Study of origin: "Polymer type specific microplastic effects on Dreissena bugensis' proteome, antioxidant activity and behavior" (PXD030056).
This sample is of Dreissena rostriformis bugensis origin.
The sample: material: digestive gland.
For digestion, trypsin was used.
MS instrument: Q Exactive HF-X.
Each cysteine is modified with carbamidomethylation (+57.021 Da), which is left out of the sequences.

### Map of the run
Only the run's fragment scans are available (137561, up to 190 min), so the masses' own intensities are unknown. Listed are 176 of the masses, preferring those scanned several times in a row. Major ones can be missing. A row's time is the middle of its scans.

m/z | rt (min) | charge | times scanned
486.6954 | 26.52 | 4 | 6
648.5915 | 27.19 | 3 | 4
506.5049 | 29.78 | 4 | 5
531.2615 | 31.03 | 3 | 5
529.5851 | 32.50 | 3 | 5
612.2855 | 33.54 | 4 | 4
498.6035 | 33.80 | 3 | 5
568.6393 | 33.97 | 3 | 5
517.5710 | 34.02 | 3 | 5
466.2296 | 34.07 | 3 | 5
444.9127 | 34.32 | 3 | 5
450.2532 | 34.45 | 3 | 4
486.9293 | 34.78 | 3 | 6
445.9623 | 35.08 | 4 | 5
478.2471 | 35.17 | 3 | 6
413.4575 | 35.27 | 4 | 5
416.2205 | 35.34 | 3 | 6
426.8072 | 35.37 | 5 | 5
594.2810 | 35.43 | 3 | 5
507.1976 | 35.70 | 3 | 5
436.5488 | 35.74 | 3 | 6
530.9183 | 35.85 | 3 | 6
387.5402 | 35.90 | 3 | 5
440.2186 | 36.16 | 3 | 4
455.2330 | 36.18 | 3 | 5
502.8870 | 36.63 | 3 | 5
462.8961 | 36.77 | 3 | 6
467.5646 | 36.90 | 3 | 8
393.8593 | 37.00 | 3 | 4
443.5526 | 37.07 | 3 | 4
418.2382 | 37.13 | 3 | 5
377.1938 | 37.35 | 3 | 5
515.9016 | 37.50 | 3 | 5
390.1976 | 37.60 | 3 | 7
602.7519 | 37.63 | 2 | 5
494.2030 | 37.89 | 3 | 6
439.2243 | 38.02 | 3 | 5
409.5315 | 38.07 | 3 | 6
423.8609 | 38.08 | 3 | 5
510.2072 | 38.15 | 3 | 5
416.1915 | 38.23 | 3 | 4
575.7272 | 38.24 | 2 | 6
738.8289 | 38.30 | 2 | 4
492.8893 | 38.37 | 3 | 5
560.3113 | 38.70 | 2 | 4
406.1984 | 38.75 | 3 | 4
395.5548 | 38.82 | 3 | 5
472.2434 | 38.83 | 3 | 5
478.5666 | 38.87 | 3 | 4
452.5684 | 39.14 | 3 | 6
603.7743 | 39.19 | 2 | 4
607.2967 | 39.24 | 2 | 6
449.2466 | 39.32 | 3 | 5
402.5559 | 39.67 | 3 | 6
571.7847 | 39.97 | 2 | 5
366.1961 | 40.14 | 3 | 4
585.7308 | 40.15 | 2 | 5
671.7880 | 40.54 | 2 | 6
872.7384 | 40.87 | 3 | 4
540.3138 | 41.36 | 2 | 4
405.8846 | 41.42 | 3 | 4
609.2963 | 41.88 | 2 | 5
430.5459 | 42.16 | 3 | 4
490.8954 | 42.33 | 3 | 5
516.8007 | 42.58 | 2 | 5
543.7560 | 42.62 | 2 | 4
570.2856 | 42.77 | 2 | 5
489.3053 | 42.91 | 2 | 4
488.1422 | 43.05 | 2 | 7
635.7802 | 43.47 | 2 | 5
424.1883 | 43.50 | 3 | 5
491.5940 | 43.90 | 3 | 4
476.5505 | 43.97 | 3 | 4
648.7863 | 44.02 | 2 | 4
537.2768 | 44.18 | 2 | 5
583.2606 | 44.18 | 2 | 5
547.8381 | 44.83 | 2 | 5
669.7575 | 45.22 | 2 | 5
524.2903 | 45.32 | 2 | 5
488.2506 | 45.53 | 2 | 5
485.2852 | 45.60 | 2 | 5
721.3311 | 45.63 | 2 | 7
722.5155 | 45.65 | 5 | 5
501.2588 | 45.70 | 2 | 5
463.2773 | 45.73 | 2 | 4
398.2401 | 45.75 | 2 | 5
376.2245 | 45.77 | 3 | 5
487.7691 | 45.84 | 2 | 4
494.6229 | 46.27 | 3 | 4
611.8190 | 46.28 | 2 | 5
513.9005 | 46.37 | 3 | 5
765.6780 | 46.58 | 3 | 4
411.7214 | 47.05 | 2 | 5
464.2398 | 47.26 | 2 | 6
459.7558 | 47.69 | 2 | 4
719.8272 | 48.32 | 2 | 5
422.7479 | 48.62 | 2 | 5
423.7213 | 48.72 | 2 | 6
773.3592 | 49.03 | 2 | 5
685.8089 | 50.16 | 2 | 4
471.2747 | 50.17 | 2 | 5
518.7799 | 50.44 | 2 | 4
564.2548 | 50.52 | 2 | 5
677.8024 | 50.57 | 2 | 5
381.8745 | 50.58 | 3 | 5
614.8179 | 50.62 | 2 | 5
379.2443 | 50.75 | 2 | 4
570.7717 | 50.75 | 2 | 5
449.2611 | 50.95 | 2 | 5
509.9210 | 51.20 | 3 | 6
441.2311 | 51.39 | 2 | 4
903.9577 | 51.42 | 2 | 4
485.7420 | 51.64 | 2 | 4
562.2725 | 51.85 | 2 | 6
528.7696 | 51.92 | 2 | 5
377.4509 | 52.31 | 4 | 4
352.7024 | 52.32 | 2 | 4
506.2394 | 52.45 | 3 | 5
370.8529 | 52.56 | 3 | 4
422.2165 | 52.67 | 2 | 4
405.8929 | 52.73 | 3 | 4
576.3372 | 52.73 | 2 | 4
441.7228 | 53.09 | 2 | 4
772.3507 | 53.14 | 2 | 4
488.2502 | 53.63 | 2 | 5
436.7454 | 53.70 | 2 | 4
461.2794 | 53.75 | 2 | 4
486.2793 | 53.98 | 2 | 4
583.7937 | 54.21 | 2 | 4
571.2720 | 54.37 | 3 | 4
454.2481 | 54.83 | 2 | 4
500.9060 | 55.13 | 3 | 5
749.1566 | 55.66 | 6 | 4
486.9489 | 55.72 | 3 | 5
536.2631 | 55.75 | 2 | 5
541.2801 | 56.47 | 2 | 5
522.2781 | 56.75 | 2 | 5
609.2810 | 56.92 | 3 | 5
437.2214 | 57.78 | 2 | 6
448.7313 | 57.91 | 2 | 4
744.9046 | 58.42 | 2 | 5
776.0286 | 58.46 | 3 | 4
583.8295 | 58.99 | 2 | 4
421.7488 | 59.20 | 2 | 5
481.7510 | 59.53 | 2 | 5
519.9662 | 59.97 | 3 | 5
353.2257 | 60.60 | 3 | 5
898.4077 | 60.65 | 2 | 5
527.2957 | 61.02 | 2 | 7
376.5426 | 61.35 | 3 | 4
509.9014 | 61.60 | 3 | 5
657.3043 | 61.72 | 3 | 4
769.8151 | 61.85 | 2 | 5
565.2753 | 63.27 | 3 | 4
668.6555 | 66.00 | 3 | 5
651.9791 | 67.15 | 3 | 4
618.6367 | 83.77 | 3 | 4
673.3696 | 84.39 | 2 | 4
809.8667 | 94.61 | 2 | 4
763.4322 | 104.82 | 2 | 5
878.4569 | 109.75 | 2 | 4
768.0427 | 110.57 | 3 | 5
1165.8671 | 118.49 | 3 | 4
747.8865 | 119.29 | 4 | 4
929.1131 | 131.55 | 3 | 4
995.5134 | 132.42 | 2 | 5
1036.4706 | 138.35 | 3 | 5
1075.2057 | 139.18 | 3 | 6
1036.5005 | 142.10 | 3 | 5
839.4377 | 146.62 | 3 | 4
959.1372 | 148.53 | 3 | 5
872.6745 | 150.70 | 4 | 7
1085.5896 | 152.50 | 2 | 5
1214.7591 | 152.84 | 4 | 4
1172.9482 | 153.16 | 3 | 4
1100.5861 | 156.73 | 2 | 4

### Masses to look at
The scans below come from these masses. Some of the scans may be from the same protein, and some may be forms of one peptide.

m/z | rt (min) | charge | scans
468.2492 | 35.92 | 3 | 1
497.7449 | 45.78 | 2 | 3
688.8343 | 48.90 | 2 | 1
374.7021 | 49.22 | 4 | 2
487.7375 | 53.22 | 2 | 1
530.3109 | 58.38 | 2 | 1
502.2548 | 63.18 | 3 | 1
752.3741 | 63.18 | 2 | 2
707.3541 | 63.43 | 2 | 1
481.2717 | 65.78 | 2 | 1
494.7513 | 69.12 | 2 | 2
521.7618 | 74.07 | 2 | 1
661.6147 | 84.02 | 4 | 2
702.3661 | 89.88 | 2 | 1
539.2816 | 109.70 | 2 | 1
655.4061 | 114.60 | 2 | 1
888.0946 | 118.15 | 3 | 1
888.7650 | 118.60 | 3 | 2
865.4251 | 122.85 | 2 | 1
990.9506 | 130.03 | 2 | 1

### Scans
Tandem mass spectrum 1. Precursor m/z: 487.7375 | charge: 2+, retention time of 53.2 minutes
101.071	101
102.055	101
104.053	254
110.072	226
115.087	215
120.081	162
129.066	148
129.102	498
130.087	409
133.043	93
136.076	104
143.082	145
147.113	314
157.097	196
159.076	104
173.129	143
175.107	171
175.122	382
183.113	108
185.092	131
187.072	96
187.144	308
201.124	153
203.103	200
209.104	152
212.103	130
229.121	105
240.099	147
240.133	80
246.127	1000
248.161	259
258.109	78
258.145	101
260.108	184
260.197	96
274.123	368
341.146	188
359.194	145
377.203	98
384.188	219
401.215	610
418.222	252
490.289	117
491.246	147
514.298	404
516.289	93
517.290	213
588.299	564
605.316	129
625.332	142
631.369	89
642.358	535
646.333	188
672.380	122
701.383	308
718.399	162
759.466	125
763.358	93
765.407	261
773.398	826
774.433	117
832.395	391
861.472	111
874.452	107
Assigned peaks: 175.122 (y1); 418.222 (y3); 517.290 (y4); 646.333 (y5); 832.395 (y7); 143.082 (b2); 115.087 (a2); 102.055 (immonium E)
Shortlist:
* AAGEEVGWR	0.90

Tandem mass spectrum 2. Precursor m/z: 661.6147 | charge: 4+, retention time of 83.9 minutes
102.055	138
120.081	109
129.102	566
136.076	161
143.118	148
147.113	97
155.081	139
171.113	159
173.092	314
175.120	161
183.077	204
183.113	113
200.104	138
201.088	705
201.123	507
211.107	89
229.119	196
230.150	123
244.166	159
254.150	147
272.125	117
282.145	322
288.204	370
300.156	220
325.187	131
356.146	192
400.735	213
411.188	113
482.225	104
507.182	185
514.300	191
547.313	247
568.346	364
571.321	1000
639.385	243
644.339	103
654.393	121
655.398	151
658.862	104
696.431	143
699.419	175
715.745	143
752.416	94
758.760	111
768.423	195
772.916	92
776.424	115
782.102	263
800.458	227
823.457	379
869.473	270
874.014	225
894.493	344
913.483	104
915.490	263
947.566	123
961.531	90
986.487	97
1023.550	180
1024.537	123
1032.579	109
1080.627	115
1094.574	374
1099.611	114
Assigned peaks: -
Shortlist: none found
A peptide near this m/z would explain some peaks: EVAEAYLGETIK (2+, m/z 661.84): 147.113 (y1); 229.119 (b2); 300.156 (b3); 547.313 (y5); 823.457 (y7); 894.493 (y8); 1094.574 (y10)

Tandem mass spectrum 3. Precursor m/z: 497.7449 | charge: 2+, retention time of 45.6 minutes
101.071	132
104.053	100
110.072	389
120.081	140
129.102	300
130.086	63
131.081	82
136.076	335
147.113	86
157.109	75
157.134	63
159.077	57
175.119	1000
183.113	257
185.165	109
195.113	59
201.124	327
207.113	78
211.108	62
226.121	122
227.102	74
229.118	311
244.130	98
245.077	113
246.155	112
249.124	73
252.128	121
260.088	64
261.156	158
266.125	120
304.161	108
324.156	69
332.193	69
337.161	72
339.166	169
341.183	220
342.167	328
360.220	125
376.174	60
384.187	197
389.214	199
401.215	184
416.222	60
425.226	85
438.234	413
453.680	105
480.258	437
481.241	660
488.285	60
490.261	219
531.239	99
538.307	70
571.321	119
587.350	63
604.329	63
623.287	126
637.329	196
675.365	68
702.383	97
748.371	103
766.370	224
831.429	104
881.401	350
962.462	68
Assigned peaks: 147.113 (y1); 261.156 (y2); 332.193 (y3); 389.214 (y4); 195.113 (y4++); 490.261 (y5); 637.329 (y6); 766.370 (y7); 881.401 (y8); 229.118 (b2); 129.102 (y1-H2O); 130.086 (y1-NH3); 244.130 (y2-NH3); 748.371 (y7-H2O); 211.108 (b2-H2O); 201.124 (a2); 120.081 (immonium F)
Shortlist:
* IDEFTGANK	0.99

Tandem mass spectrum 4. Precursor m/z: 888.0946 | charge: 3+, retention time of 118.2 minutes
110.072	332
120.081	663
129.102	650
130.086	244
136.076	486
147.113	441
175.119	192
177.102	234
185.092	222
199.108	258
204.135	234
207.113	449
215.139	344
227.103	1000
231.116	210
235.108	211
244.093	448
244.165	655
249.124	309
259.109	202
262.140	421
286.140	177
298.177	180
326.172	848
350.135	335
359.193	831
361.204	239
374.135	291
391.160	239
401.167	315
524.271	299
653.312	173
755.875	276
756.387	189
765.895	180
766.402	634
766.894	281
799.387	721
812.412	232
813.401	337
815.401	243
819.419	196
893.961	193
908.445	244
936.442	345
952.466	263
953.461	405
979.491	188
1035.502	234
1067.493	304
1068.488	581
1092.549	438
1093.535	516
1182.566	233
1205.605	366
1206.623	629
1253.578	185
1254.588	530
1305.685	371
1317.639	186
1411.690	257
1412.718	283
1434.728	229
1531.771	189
Assigned peaks: 147.113 (y1); 244.165 (y2); 799.387 (y7); 936.442 (y8); 1035.502 (y9); 1182.566 (y10); 1411.690 (y13); 755.875 (y14++); 812.412 (y15++); 893.961 (y16++); 286.140 (b3); 401.167 (b4); 129.102 (y1-H2O); 130.086 (y1-NH3); 110.072 (immonium H); 120.081 (immonium F); 136.076 (immonium Y)
Shortlist:
* LGDDPNTYYIVGTAFVHPEEAEPK	0.99

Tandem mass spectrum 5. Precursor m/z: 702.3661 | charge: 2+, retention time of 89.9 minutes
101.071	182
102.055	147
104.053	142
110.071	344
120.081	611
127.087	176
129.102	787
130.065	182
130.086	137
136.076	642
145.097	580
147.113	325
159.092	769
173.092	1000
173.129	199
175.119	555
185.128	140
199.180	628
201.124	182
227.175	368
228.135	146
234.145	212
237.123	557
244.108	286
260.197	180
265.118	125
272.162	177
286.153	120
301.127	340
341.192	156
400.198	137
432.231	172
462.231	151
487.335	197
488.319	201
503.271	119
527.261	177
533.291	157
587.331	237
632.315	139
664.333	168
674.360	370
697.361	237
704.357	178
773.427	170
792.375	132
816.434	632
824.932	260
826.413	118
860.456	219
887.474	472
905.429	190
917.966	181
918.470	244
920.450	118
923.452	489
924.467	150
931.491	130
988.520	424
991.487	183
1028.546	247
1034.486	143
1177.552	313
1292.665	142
Assigned peaks: 147.113 (y1); 234.145 (y2); 533.291 (y5); 664.333 (y6); 920.450 (y8); 991.487 (y9); 1177.552 (y11); 227.175 (b2); 129.102 (y1-H2O); 130.086 (y1-NH3); 199.180 (a2); 101.071 (immonium Q); 104.053 (immonium M)
Shortlist:
* LLADAQQMLADSK	0.99

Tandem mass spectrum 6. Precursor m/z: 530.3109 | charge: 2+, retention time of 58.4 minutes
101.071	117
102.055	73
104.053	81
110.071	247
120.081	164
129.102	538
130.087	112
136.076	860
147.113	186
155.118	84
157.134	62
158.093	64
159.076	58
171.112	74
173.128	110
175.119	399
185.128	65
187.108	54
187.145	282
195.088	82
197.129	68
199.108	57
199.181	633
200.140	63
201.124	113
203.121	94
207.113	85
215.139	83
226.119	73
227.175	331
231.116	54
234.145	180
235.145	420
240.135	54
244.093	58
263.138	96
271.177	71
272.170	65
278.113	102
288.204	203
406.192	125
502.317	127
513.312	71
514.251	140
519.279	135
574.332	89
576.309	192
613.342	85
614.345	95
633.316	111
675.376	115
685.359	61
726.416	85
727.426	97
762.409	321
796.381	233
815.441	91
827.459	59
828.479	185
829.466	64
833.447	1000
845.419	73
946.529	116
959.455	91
Assigned peaks: 175.119 (y1); 576.309 (y5); 675.376 (y6); 762.409 (y7); 833.447 (y8); 946.529 (y9); 227.175 (b2); 158.093 (y1-NH3); 815.441 (y8-H2O); 199.181 (a2)
Shortlist:
* LLASVNSTVR	0.98

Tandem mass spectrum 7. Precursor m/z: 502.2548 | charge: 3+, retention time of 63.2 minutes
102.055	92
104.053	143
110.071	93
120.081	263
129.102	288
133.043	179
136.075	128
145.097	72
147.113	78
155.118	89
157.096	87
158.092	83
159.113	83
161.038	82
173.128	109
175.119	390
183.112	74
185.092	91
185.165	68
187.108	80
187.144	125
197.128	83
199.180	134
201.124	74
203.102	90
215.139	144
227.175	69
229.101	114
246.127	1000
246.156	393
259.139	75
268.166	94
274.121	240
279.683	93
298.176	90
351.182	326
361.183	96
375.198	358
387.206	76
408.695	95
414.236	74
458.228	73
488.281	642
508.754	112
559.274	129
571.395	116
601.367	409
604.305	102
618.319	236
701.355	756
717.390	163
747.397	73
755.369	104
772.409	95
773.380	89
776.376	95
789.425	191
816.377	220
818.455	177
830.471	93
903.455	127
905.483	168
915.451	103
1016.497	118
Assigned peaks: 175.119 (y1); 361.183 (y3); 604.305 (y5); 701.355 (y6); 351.182 (y6++); 816.377 (y7); 408.695 (y7++); 915.451 (y8); 458.228 (y8++); 1016.497 (y9); 508.754 (y9++); 559.274 (y10++); 274.121 (b2); 387.206 (b3); 158.092 (y1-NH3); 133.043 (a1); 246.127 (a2); 102.055 (immonium E)
Shortlist:
* CLLTTVDPDKGER as its M+1 isotope	0.99

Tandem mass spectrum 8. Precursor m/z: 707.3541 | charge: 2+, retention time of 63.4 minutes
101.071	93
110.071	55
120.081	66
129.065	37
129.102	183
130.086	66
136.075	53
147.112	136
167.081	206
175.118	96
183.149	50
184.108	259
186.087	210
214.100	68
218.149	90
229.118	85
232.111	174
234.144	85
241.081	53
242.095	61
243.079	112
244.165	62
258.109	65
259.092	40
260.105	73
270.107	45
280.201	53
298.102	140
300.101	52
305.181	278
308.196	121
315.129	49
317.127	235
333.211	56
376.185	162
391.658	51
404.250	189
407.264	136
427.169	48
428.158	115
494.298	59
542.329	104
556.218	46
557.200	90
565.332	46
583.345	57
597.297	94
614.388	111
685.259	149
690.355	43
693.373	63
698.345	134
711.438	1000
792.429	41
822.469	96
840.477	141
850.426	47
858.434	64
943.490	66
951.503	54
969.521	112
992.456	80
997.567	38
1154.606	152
Assigned peaks: -
Shortlist: no confident match

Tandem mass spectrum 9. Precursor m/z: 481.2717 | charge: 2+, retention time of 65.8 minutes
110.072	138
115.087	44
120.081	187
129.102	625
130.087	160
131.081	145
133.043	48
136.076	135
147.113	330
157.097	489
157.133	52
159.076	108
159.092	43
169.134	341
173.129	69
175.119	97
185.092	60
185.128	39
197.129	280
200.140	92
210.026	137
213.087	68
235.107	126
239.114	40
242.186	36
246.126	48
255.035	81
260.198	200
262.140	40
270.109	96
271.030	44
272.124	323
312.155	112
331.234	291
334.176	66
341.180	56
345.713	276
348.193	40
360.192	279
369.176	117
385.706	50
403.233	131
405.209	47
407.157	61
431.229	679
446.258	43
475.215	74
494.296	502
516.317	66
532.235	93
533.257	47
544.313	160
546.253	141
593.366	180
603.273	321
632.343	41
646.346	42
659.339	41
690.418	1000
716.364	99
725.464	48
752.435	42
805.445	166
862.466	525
Assigned peaks: 147.113 (y1); 260.198 (y2); 331.234 (y3); 494.296 (y4); 593.366 (y5); 690.418 (y6); 345.713 (y6++); 805.445 (y7); 862.466 (y8); 157.097 (b2); 272.124 (b3); 369.176 (b4); 130.087 (y1-NH3); 242.186 (y2-H2O); 129.102 (a2); 341.180 (a4); 157.133 (int AI-CO); 169.134 (int PV-CO); 185.092 (int DP-CO); 185.128 (int AI); 197.129 (int PV); 213.087 (int DP); 235.107 (int YA); 270.109 (int GDP); 312.155 (int DPV); 334.176 (int VYA); 348.193 (int YAI); 360.192 (int PVY); 431.229 (int PVYA); 475.215 (int DPVY); 544.313 (int PVYAI); 136.076 (immonium Y)
Shortlist:
* VGDPVYAIK	0.99

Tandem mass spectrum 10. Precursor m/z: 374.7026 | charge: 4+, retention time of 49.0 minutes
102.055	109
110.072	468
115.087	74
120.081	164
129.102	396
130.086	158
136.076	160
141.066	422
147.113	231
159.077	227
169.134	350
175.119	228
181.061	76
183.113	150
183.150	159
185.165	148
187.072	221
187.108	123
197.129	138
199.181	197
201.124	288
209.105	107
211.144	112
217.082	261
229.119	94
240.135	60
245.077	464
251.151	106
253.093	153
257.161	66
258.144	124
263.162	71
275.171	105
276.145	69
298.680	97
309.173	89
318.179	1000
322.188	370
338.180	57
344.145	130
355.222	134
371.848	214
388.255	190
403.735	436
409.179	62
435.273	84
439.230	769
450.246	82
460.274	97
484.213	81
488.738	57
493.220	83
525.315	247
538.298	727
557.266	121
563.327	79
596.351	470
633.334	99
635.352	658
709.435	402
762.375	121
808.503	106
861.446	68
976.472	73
Assigned peaks: -
Shortlist: not identified

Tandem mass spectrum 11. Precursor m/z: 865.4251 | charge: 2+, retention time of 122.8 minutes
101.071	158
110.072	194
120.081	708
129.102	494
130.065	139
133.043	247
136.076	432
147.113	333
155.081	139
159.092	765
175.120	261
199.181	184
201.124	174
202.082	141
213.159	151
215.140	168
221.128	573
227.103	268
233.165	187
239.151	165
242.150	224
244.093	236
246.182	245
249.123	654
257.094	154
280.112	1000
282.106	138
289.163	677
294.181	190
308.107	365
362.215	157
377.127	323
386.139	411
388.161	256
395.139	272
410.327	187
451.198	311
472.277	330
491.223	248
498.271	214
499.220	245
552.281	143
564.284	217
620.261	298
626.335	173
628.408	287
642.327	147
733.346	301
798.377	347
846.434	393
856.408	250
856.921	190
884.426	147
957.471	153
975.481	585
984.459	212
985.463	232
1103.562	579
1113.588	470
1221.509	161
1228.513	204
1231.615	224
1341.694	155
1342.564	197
Assigned peaks: -
Shortlist: not identified

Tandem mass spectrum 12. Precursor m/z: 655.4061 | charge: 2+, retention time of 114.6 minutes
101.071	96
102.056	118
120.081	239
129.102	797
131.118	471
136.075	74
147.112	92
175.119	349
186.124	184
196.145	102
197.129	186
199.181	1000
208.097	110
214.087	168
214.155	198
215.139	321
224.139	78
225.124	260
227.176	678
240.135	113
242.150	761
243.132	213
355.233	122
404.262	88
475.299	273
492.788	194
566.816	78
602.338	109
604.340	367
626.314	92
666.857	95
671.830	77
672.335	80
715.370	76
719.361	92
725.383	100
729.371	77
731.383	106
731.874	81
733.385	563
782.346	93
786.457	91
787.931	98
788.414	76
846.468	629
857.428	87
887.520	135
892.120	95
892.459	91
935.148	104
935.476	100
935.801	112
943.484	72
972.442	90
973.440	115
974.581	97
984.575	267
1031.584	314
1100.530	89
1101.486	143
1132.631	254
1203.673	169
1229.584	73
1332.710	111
Assigned peaks: 147.112 (y1); 887.520 (y9); 984.575 (y10); 492.788 (y10++); 227.176 (b2); 129.102 (y1-H2O); 199.181 (a2)
Shortlist:
* IIVPTDAGLAVLK	0.80

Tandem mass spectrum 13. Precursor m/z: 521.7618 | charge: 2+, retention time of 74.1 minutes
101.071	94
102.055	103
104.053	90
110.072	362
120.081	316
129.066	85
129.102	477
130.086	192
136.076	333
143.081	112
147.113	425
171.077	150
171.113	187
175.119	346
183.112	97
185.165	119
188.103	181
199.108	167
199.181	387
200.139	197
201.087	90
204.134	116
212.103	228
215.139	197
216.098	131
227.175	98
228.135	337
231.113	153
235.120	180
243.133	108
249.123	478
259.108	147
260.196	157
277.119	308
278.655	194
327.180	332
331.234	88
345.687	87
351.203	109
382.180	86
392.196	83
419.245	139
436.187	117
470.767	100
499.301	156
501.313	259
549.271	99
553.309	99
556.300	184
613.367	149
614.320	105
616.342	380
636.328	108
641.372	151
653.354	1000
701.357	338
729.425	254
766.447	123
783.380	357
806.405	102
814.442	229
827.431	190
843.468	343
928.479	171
Assigned peaks: 147.113 (y1); 260.196 (y2); 331.234 (y3); 641.372 (y5); 827.431 (y7); 928.479 (y8); 216.098 (b2); 129.102 (y1-H2O); 130.086 (y1-NH3); 188.103 (a2); 102.055 (immonium E); 120.081 (immonium F); 136.076 (immonium Y)
Shortlist:
* NTGEYFALK	0.99

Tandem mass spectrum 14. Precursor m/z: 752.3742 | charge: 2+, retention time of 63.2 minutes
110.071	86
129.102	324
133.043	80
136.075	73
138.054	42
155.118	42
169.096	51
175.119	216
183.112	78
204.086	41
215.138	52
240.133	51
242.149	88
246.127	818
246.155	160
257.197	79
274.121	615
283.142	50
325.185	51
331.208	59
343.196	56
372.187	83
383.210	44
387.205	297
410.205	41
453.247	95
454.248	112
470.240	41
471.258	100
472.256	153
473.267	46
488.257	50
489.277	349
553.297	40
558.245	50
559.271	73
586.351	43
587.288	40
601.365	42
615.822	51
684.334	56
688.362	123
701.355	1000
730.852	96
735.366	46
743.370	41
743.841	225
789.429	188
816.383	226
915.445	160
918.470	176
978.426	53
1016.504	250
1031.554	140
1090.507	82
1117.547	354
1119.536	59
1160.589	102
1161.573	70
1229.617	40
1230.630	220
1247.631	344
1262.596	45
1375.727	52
Assigned peaks: 175.119 (y1); 489.277 (y4); 701.355 (y6); 816.383 (y7); 915.445 (y8); 1016.504 (y9); 1117.547 (y10); 559.271 (y10++); 1230.630 (y11); 615.822 (y11++); 274.121 (b2); 387.205 (b3); 488.257 (b4); 688.362 (b6); 684.334 (y6-NH3); 470.240 (b4-H2O); 133.043 (a1); 246.127 (a2); 743.370 (precursor-H2O++); 215.138 (int LT)
Shortlist:
* CLLTTVDPDKGER	0.99

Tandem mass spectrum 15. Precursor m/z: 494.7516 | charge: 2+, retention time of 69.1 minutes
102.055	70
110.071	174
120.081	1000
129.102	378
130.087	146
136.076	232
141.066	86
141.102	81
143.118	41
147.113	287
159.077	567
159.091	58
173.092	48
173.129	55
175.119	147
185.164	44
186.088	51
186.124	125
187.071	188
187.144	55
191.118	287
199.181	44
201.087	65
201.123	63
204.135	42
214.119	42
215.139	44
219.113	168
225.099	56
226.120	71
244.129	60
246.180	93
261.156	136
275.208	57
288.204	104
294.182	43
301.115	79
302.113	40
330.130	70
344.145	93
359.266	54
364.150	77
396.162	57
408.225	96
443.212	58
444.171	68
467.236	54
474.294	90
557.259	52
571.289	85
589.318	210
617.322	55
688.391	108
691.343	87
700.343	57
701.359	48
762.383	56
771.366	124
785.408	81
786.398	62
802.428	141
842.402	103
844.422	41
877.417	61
Assigned peaks: 147.113 (y1); 246.180 (y2); 359.266 (y3); 474.294 (y4); 589.318 (y5); 688.391 (y6); 802.428 (y7); 187.071 (b2); 301.115 (b3); 842.402 (b8); 129.102 (y1-H2O); 130.087 (y1-NH3); 785.408 (y7-NH3); 159.077 (a2); 330.130 (int VDD); 344.145 (int DDL); 443.212 (int VDDL); 444.171 (int NVDD)
Shortlist:
* DANVDDLVK	0.99

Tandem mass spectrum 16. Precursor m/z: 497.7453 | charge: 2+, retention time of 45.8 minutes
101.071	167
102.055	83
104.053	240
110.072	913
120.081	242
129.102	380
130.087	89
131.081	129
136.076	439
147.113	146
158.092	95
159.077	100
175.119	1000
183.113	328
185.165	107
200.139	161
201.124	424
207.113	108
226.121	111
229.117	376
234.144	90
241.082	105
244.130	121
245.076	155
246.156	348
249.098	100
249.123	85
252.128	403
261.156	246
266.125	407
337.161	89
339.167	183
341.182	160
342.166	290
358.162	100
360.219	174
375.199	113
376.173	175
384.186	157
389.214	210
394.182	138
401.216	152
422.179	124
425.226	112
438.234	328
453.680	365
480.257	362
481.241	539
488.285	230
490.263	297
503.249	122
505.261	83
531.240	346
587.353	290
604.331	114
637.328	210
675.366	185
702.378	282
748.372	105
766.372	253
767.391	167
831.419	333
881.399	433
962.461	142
Same precursor as scan 3 and at about the same time. Recurring here: that scan's b2, y1, y2, y4, y5, y6, y7 and y8.
Assigned peaks: 147.113 (y1); 261.156 (y2); 389.214 (y4); 490.263 (y5); 637.328 (y6); 766.372 (y7); 881.399 (y8); 229.117 (b2); 358.162 (b3); 129.102 (y1-H2O); 130.087 (y1-NH3); 244.130 (y2-NH3); 201.124 (a2); 102.055 (immonium E); 120.081 (immonium F)
Shortlist:
* IDEFTGANK	0.99

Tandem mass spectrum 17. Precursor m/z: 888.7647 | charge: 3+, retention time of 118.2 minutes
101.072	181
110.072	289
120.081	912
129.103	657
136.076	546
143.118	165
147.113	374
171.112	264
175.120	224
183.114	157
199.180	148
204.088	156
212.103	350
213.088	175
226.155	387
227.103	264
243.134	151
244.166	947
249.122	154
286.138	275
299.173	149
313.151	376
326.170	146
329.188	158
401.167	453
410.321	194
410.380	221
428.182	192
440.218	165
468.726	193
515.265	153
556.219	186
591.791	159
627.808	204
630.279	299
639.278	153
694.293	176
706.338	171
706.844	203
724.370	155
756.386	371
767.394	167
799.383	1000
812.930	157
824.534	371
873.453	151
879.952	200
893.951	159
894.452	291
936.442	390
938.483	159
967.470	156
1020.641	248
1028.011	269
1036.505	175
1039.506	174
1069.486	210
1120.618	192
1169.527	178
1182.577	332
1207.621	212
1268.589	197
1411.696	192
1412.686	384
Assigned peaks: 147.113 (y1); 244.166 (y2); 799.383 (y7); 936.442 (y8); 468.726 (y8++); 1182.577 (y10); 591.791 (y10++); 1411.696 (y13); 706.338 (y13++); 893.951 (y16++); 171.112 (b2); 286.138 (b3); 401.167 (b4); 129.103 (y1-H2O); 226.155 (y2-H2O); 1036.505 (b19-H2O++); 143.118 (a2); 212.103 (int PN); 213.088 (int DP); 227.103 (int PE); 313.151 (int PNT); 428.182 (int TYY); 440.218 (int YYI); 639.278 (int PNTYY); 110.072 (immonium H); 120.081 (immonium F); 136.076 (immonium Y); 706.844 (y13++ isotope); 894.452 (y16++ isotope)
Shortlist:
* LGDDPNTYYIVGTAFVHPEEAEPK as its M+2 isotope	0.90

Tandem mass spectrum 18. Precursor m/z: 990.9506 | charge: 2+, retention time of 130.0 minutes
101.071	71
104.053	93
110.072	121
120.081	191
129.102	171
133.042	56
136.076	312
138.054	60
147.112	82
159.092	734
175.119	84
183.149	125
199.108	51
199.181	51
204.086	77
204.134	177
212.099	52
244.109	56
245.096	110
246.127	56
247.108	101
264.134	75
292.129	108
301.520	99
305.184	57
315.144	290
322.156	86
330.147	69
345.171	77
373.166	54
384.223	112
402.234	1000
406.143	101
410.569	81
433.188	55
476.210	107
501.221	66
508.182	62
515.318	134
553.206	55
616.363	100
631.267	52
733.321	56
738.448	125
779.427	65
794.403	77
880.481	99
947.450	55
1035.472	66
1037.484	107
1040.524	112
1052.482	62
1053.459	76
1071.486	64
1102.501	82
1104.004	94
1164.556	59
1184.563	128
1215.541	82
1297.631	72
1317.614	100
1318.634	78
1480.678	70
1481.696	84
Assigned peaks: 147.112 (y1); 204.134 (y2); 305.184 (y3); 402.234 (y4); 515.318 (y5); 616.363 (y6); 779.427 (y7); 880.481 (y8); 1317.614 (y11); 1480.678 (y12); 315.144 (b3); 501.221 (b4); 129.102 (y1-H2O); 384.223 (y4-H2O); 101.071 (a2); 199.108 (int PT); 244.109 (int GW); 345.171 (int WW-CO); 373.166 (int WW); 133.042 (immonium C(cam)); 136.076 (immonium Y); 159.092 (immonium W)
Shortlist:
* AGWWYNYCTYTLPTGK	0.99

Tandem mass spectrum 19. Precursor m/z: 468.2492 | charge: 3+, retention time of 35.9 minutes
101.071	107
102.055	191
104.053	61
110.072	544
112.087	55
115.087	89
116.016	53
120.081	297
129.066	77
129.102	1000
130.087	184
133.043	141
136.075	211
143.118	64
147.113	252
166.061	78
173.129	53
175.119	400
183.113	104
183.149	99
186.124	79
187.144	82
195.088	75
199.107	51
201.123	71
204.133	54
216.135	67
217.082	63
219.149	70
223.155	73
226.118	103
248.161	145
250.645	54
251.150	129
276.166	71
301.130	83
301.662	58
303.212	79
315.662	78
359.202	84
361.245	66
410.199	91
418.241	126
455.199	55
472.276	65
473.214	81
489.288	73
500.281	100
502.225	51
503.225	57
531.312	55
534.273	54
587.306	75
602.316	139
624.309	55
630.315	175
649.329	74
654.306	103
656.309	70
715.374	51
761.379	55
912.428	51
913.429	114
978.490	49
Assigned peaks: -
Shortlist: no reliable match

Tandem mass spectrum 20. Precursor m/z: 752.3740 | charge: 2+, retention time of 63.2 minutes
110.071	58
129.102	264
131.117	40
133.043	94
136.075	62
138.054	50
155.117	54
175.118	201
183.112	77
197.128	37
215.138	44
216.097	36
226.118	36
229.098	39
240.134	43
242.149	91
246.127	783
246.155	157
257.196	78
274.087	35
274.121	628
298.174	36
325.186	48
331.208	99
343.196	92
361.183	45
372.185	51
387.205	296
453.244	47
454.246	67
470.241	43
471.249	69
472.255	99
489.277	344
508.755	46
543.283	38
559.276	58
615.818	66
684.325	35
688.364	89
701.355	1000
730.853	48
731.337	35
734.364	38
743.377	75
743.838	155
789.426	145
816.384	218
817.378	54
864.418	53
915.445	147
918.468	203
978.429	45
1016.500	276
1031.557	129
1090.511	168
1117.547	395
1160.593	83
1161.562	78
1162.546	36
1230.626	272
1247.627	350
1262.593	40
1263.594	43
The same precursor as scan 14 and at about the same time. Shared peaks include scan 14's y6, y7, y8, y9, y10, y10++, y11 and y11++.
Assigned peaks: 175.118 (y1); 361.183 (y3); 489.277 (y4); 701.355 (y6); 816.384 (y7); 915.445 (y8); 1016.500 (y9); 508.755 (y9++); 1117.547 (y10); 559.276 (y10++); 1230.626 (y11); 615.818 (y11++); 274.121 (b2); 387.205 (b3); 688.364 (b6); 472.255 (y4-NH3); 684.325 (y6-NH3); 470.241 (b4-H2O); 133.043 (a1); 246.127 (a2); 743.377 (precursor-H2O++); 197.128 (int LT-H2O); 215.138 (int LT)
Shortlist:
* CLLTTVDPDKGER	0.99

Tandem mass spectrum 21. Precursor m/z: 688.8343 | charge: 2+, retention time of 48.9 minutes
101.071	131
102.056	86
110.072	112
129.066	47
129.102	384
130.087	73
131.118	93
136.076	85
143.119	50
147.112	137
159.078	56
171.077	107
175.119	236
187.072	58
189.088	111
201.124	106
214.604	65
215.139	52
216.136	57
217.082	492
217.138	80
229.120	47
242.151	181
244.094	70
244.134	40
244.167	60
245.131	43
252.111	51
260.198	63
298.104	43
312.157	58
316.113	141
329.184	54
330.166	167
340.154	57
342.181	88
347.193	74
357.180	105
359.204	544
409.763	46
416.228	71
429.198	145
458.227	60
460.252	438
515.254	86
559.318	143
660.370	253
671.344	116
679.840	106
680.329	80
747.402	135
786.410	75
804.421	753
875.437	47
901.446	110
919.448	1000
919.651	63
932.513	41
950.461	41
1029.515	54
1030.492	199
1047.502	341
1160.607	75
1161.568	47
Assigned peaks: -
Shortlist: no confident match

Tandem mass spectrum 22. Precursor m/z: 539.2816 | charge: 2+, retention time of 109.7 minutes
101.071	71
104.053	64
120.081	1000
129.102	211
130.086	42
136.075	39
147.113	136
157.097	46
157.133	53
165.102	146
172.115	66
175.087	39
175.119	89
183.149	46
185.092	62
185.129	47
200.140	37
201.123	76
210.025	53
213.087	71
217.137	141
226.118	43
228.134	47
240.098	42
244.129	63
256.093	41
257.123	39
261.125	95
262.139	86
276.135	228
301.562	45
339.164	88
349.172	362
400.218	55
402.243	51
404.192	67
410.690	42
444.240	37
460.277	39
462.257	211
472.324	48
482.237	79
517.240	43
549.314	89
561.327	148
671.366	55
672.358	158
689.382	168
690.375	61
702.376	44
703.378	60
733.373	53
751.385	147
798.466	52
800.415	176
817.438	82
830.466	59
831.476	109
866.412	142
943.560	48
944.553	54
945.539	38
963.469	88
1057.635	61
Assigned peaks: 147.113 (y1); 262.139 (y2); 349.172 (y3); 462.257 (y4); 561.327 (y5); 689.382 (y6); 817.438 (y7); 261.125 (b2); 517.240 (b4); 129.102 (y1-H2O); 130.086 (y1-NH3); 244.129 (y2-H2O); 444.240 (y4-H2O); 671.366 (y6-H2O); 672.358 (y6-NH3); 800.415 (y7-NH3); 400.218 (y7-H2O++); 200.140 (int QV-CO); 201.123 (int LS); 228.134 (int QV); 257.123 (int QQ); 276.135 (int FQ); 404.192 (int FQQ); 101.071 (immonium Q); 120.081 (immonium F)
Shortlist:
* [Acetyl]-AFQQVLSDK	0.99

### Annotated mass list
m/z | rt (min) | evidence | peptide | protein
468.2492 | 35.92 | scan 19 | unlabelled | -
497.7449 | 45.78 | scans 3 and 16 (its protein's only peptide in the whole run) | IDEFTGANK | Thioredoxin (A0A9D3YC16) (rests on one peptide)
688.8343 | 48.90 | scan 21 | unlabelled | -
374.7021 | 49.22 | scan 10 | unlabelled | -
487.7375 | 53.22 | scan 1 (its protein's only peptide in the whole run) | AAGEEVGWR | CAAX prenyl protease 2/Lysostaphin resistance protein A-like domain-containing protein (A0A9D4EI83) (rests on one peptide)
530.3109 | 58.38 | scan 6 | LLASVNSTVR | Damage-specific DNA-binding protein 1 (A0A9D4MVE6)
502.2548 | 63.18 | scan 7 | CLLTTVDPDKGER as its M+1 isotope | MOSC domain-containing protein (A0A9D4R419)
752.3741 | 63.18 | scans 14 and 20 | CLLTTVDPDKGER | MOSC domain-containing protein (A0A9D4R419)
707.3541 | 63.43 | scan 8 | unlabelled | -
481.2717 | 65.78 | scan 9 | VGDPVYAIK | MOSC domain-containing protein (A0A9D4R419)
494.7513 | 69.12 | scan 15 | DANVDDLVK | Damage-specific DNA-binding protein 1 (A0A9D4MVE6)
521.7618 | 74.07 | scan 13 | NTGEYFALK | protein kinase C (A0A9D4EHH7)
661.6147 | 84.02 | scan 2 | unlabelled | -
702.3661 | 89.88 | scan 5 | LLADAQQMLADSK | protein kinase C (A0A9D4EHH7)
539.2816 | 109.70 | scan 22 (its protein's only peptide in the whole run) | [Acetyl]-AFQQVLSDK | Ethanolaminephosphotransferase 1 (A0A9D4BI59) (rests on one peptide)
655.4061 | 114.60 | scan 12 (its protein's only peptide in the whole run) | IIVPTDAGLAVLK (uncertain) | Uncharacterized protein (A0A9D4QL01), if the peptide is right (rests on one peptide)
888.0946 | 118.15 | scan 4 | LGDDPNTYYIVGTAFVHPEEAEPK | Damage-specific DNA-binding protein 1 (A0A9D4MVE6)
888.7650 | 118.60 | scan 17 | LGDDPNTYYIVGTAFVHPEEAEPK as its M+2 isotope | Damage-specific DNA-binding protein 1 (A0A9D4MVE6)
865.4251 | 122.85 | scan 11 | unlabelled | -
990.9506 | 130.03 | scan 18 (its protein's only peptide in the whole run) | AGWWYNYCTYTLPTGK | Fibrinogen C-terminal domain-containing protein (A0A9D4H1Y3) (rests on one peptide)

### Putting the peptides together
- Scans 4, 6, 15 and 17: 3 peptides of Damage-specific DNA-binding protein 1 (DPMN_006553, A0A9D4MVE6, Dreissena polymorpha). These scans cover residues 237-260, 296-305 and 540-548 of its 557 residues.
- Scans 5 and 13: 2 peptides of protein kinase C (DPMN_157110, A0A9D4EHH7, Dreissena polymorpha). These scans cover residues 156-168 and 676-684 of its 982 residues.
- Scans 7, 9, 14 and 20: 2 peptides of MOSC domain-containing protein (DPMN_096863, A0A9D4R419, Dreissena polymorpha). These scans cover residues 264-276 and 317-325 of its 328 residues.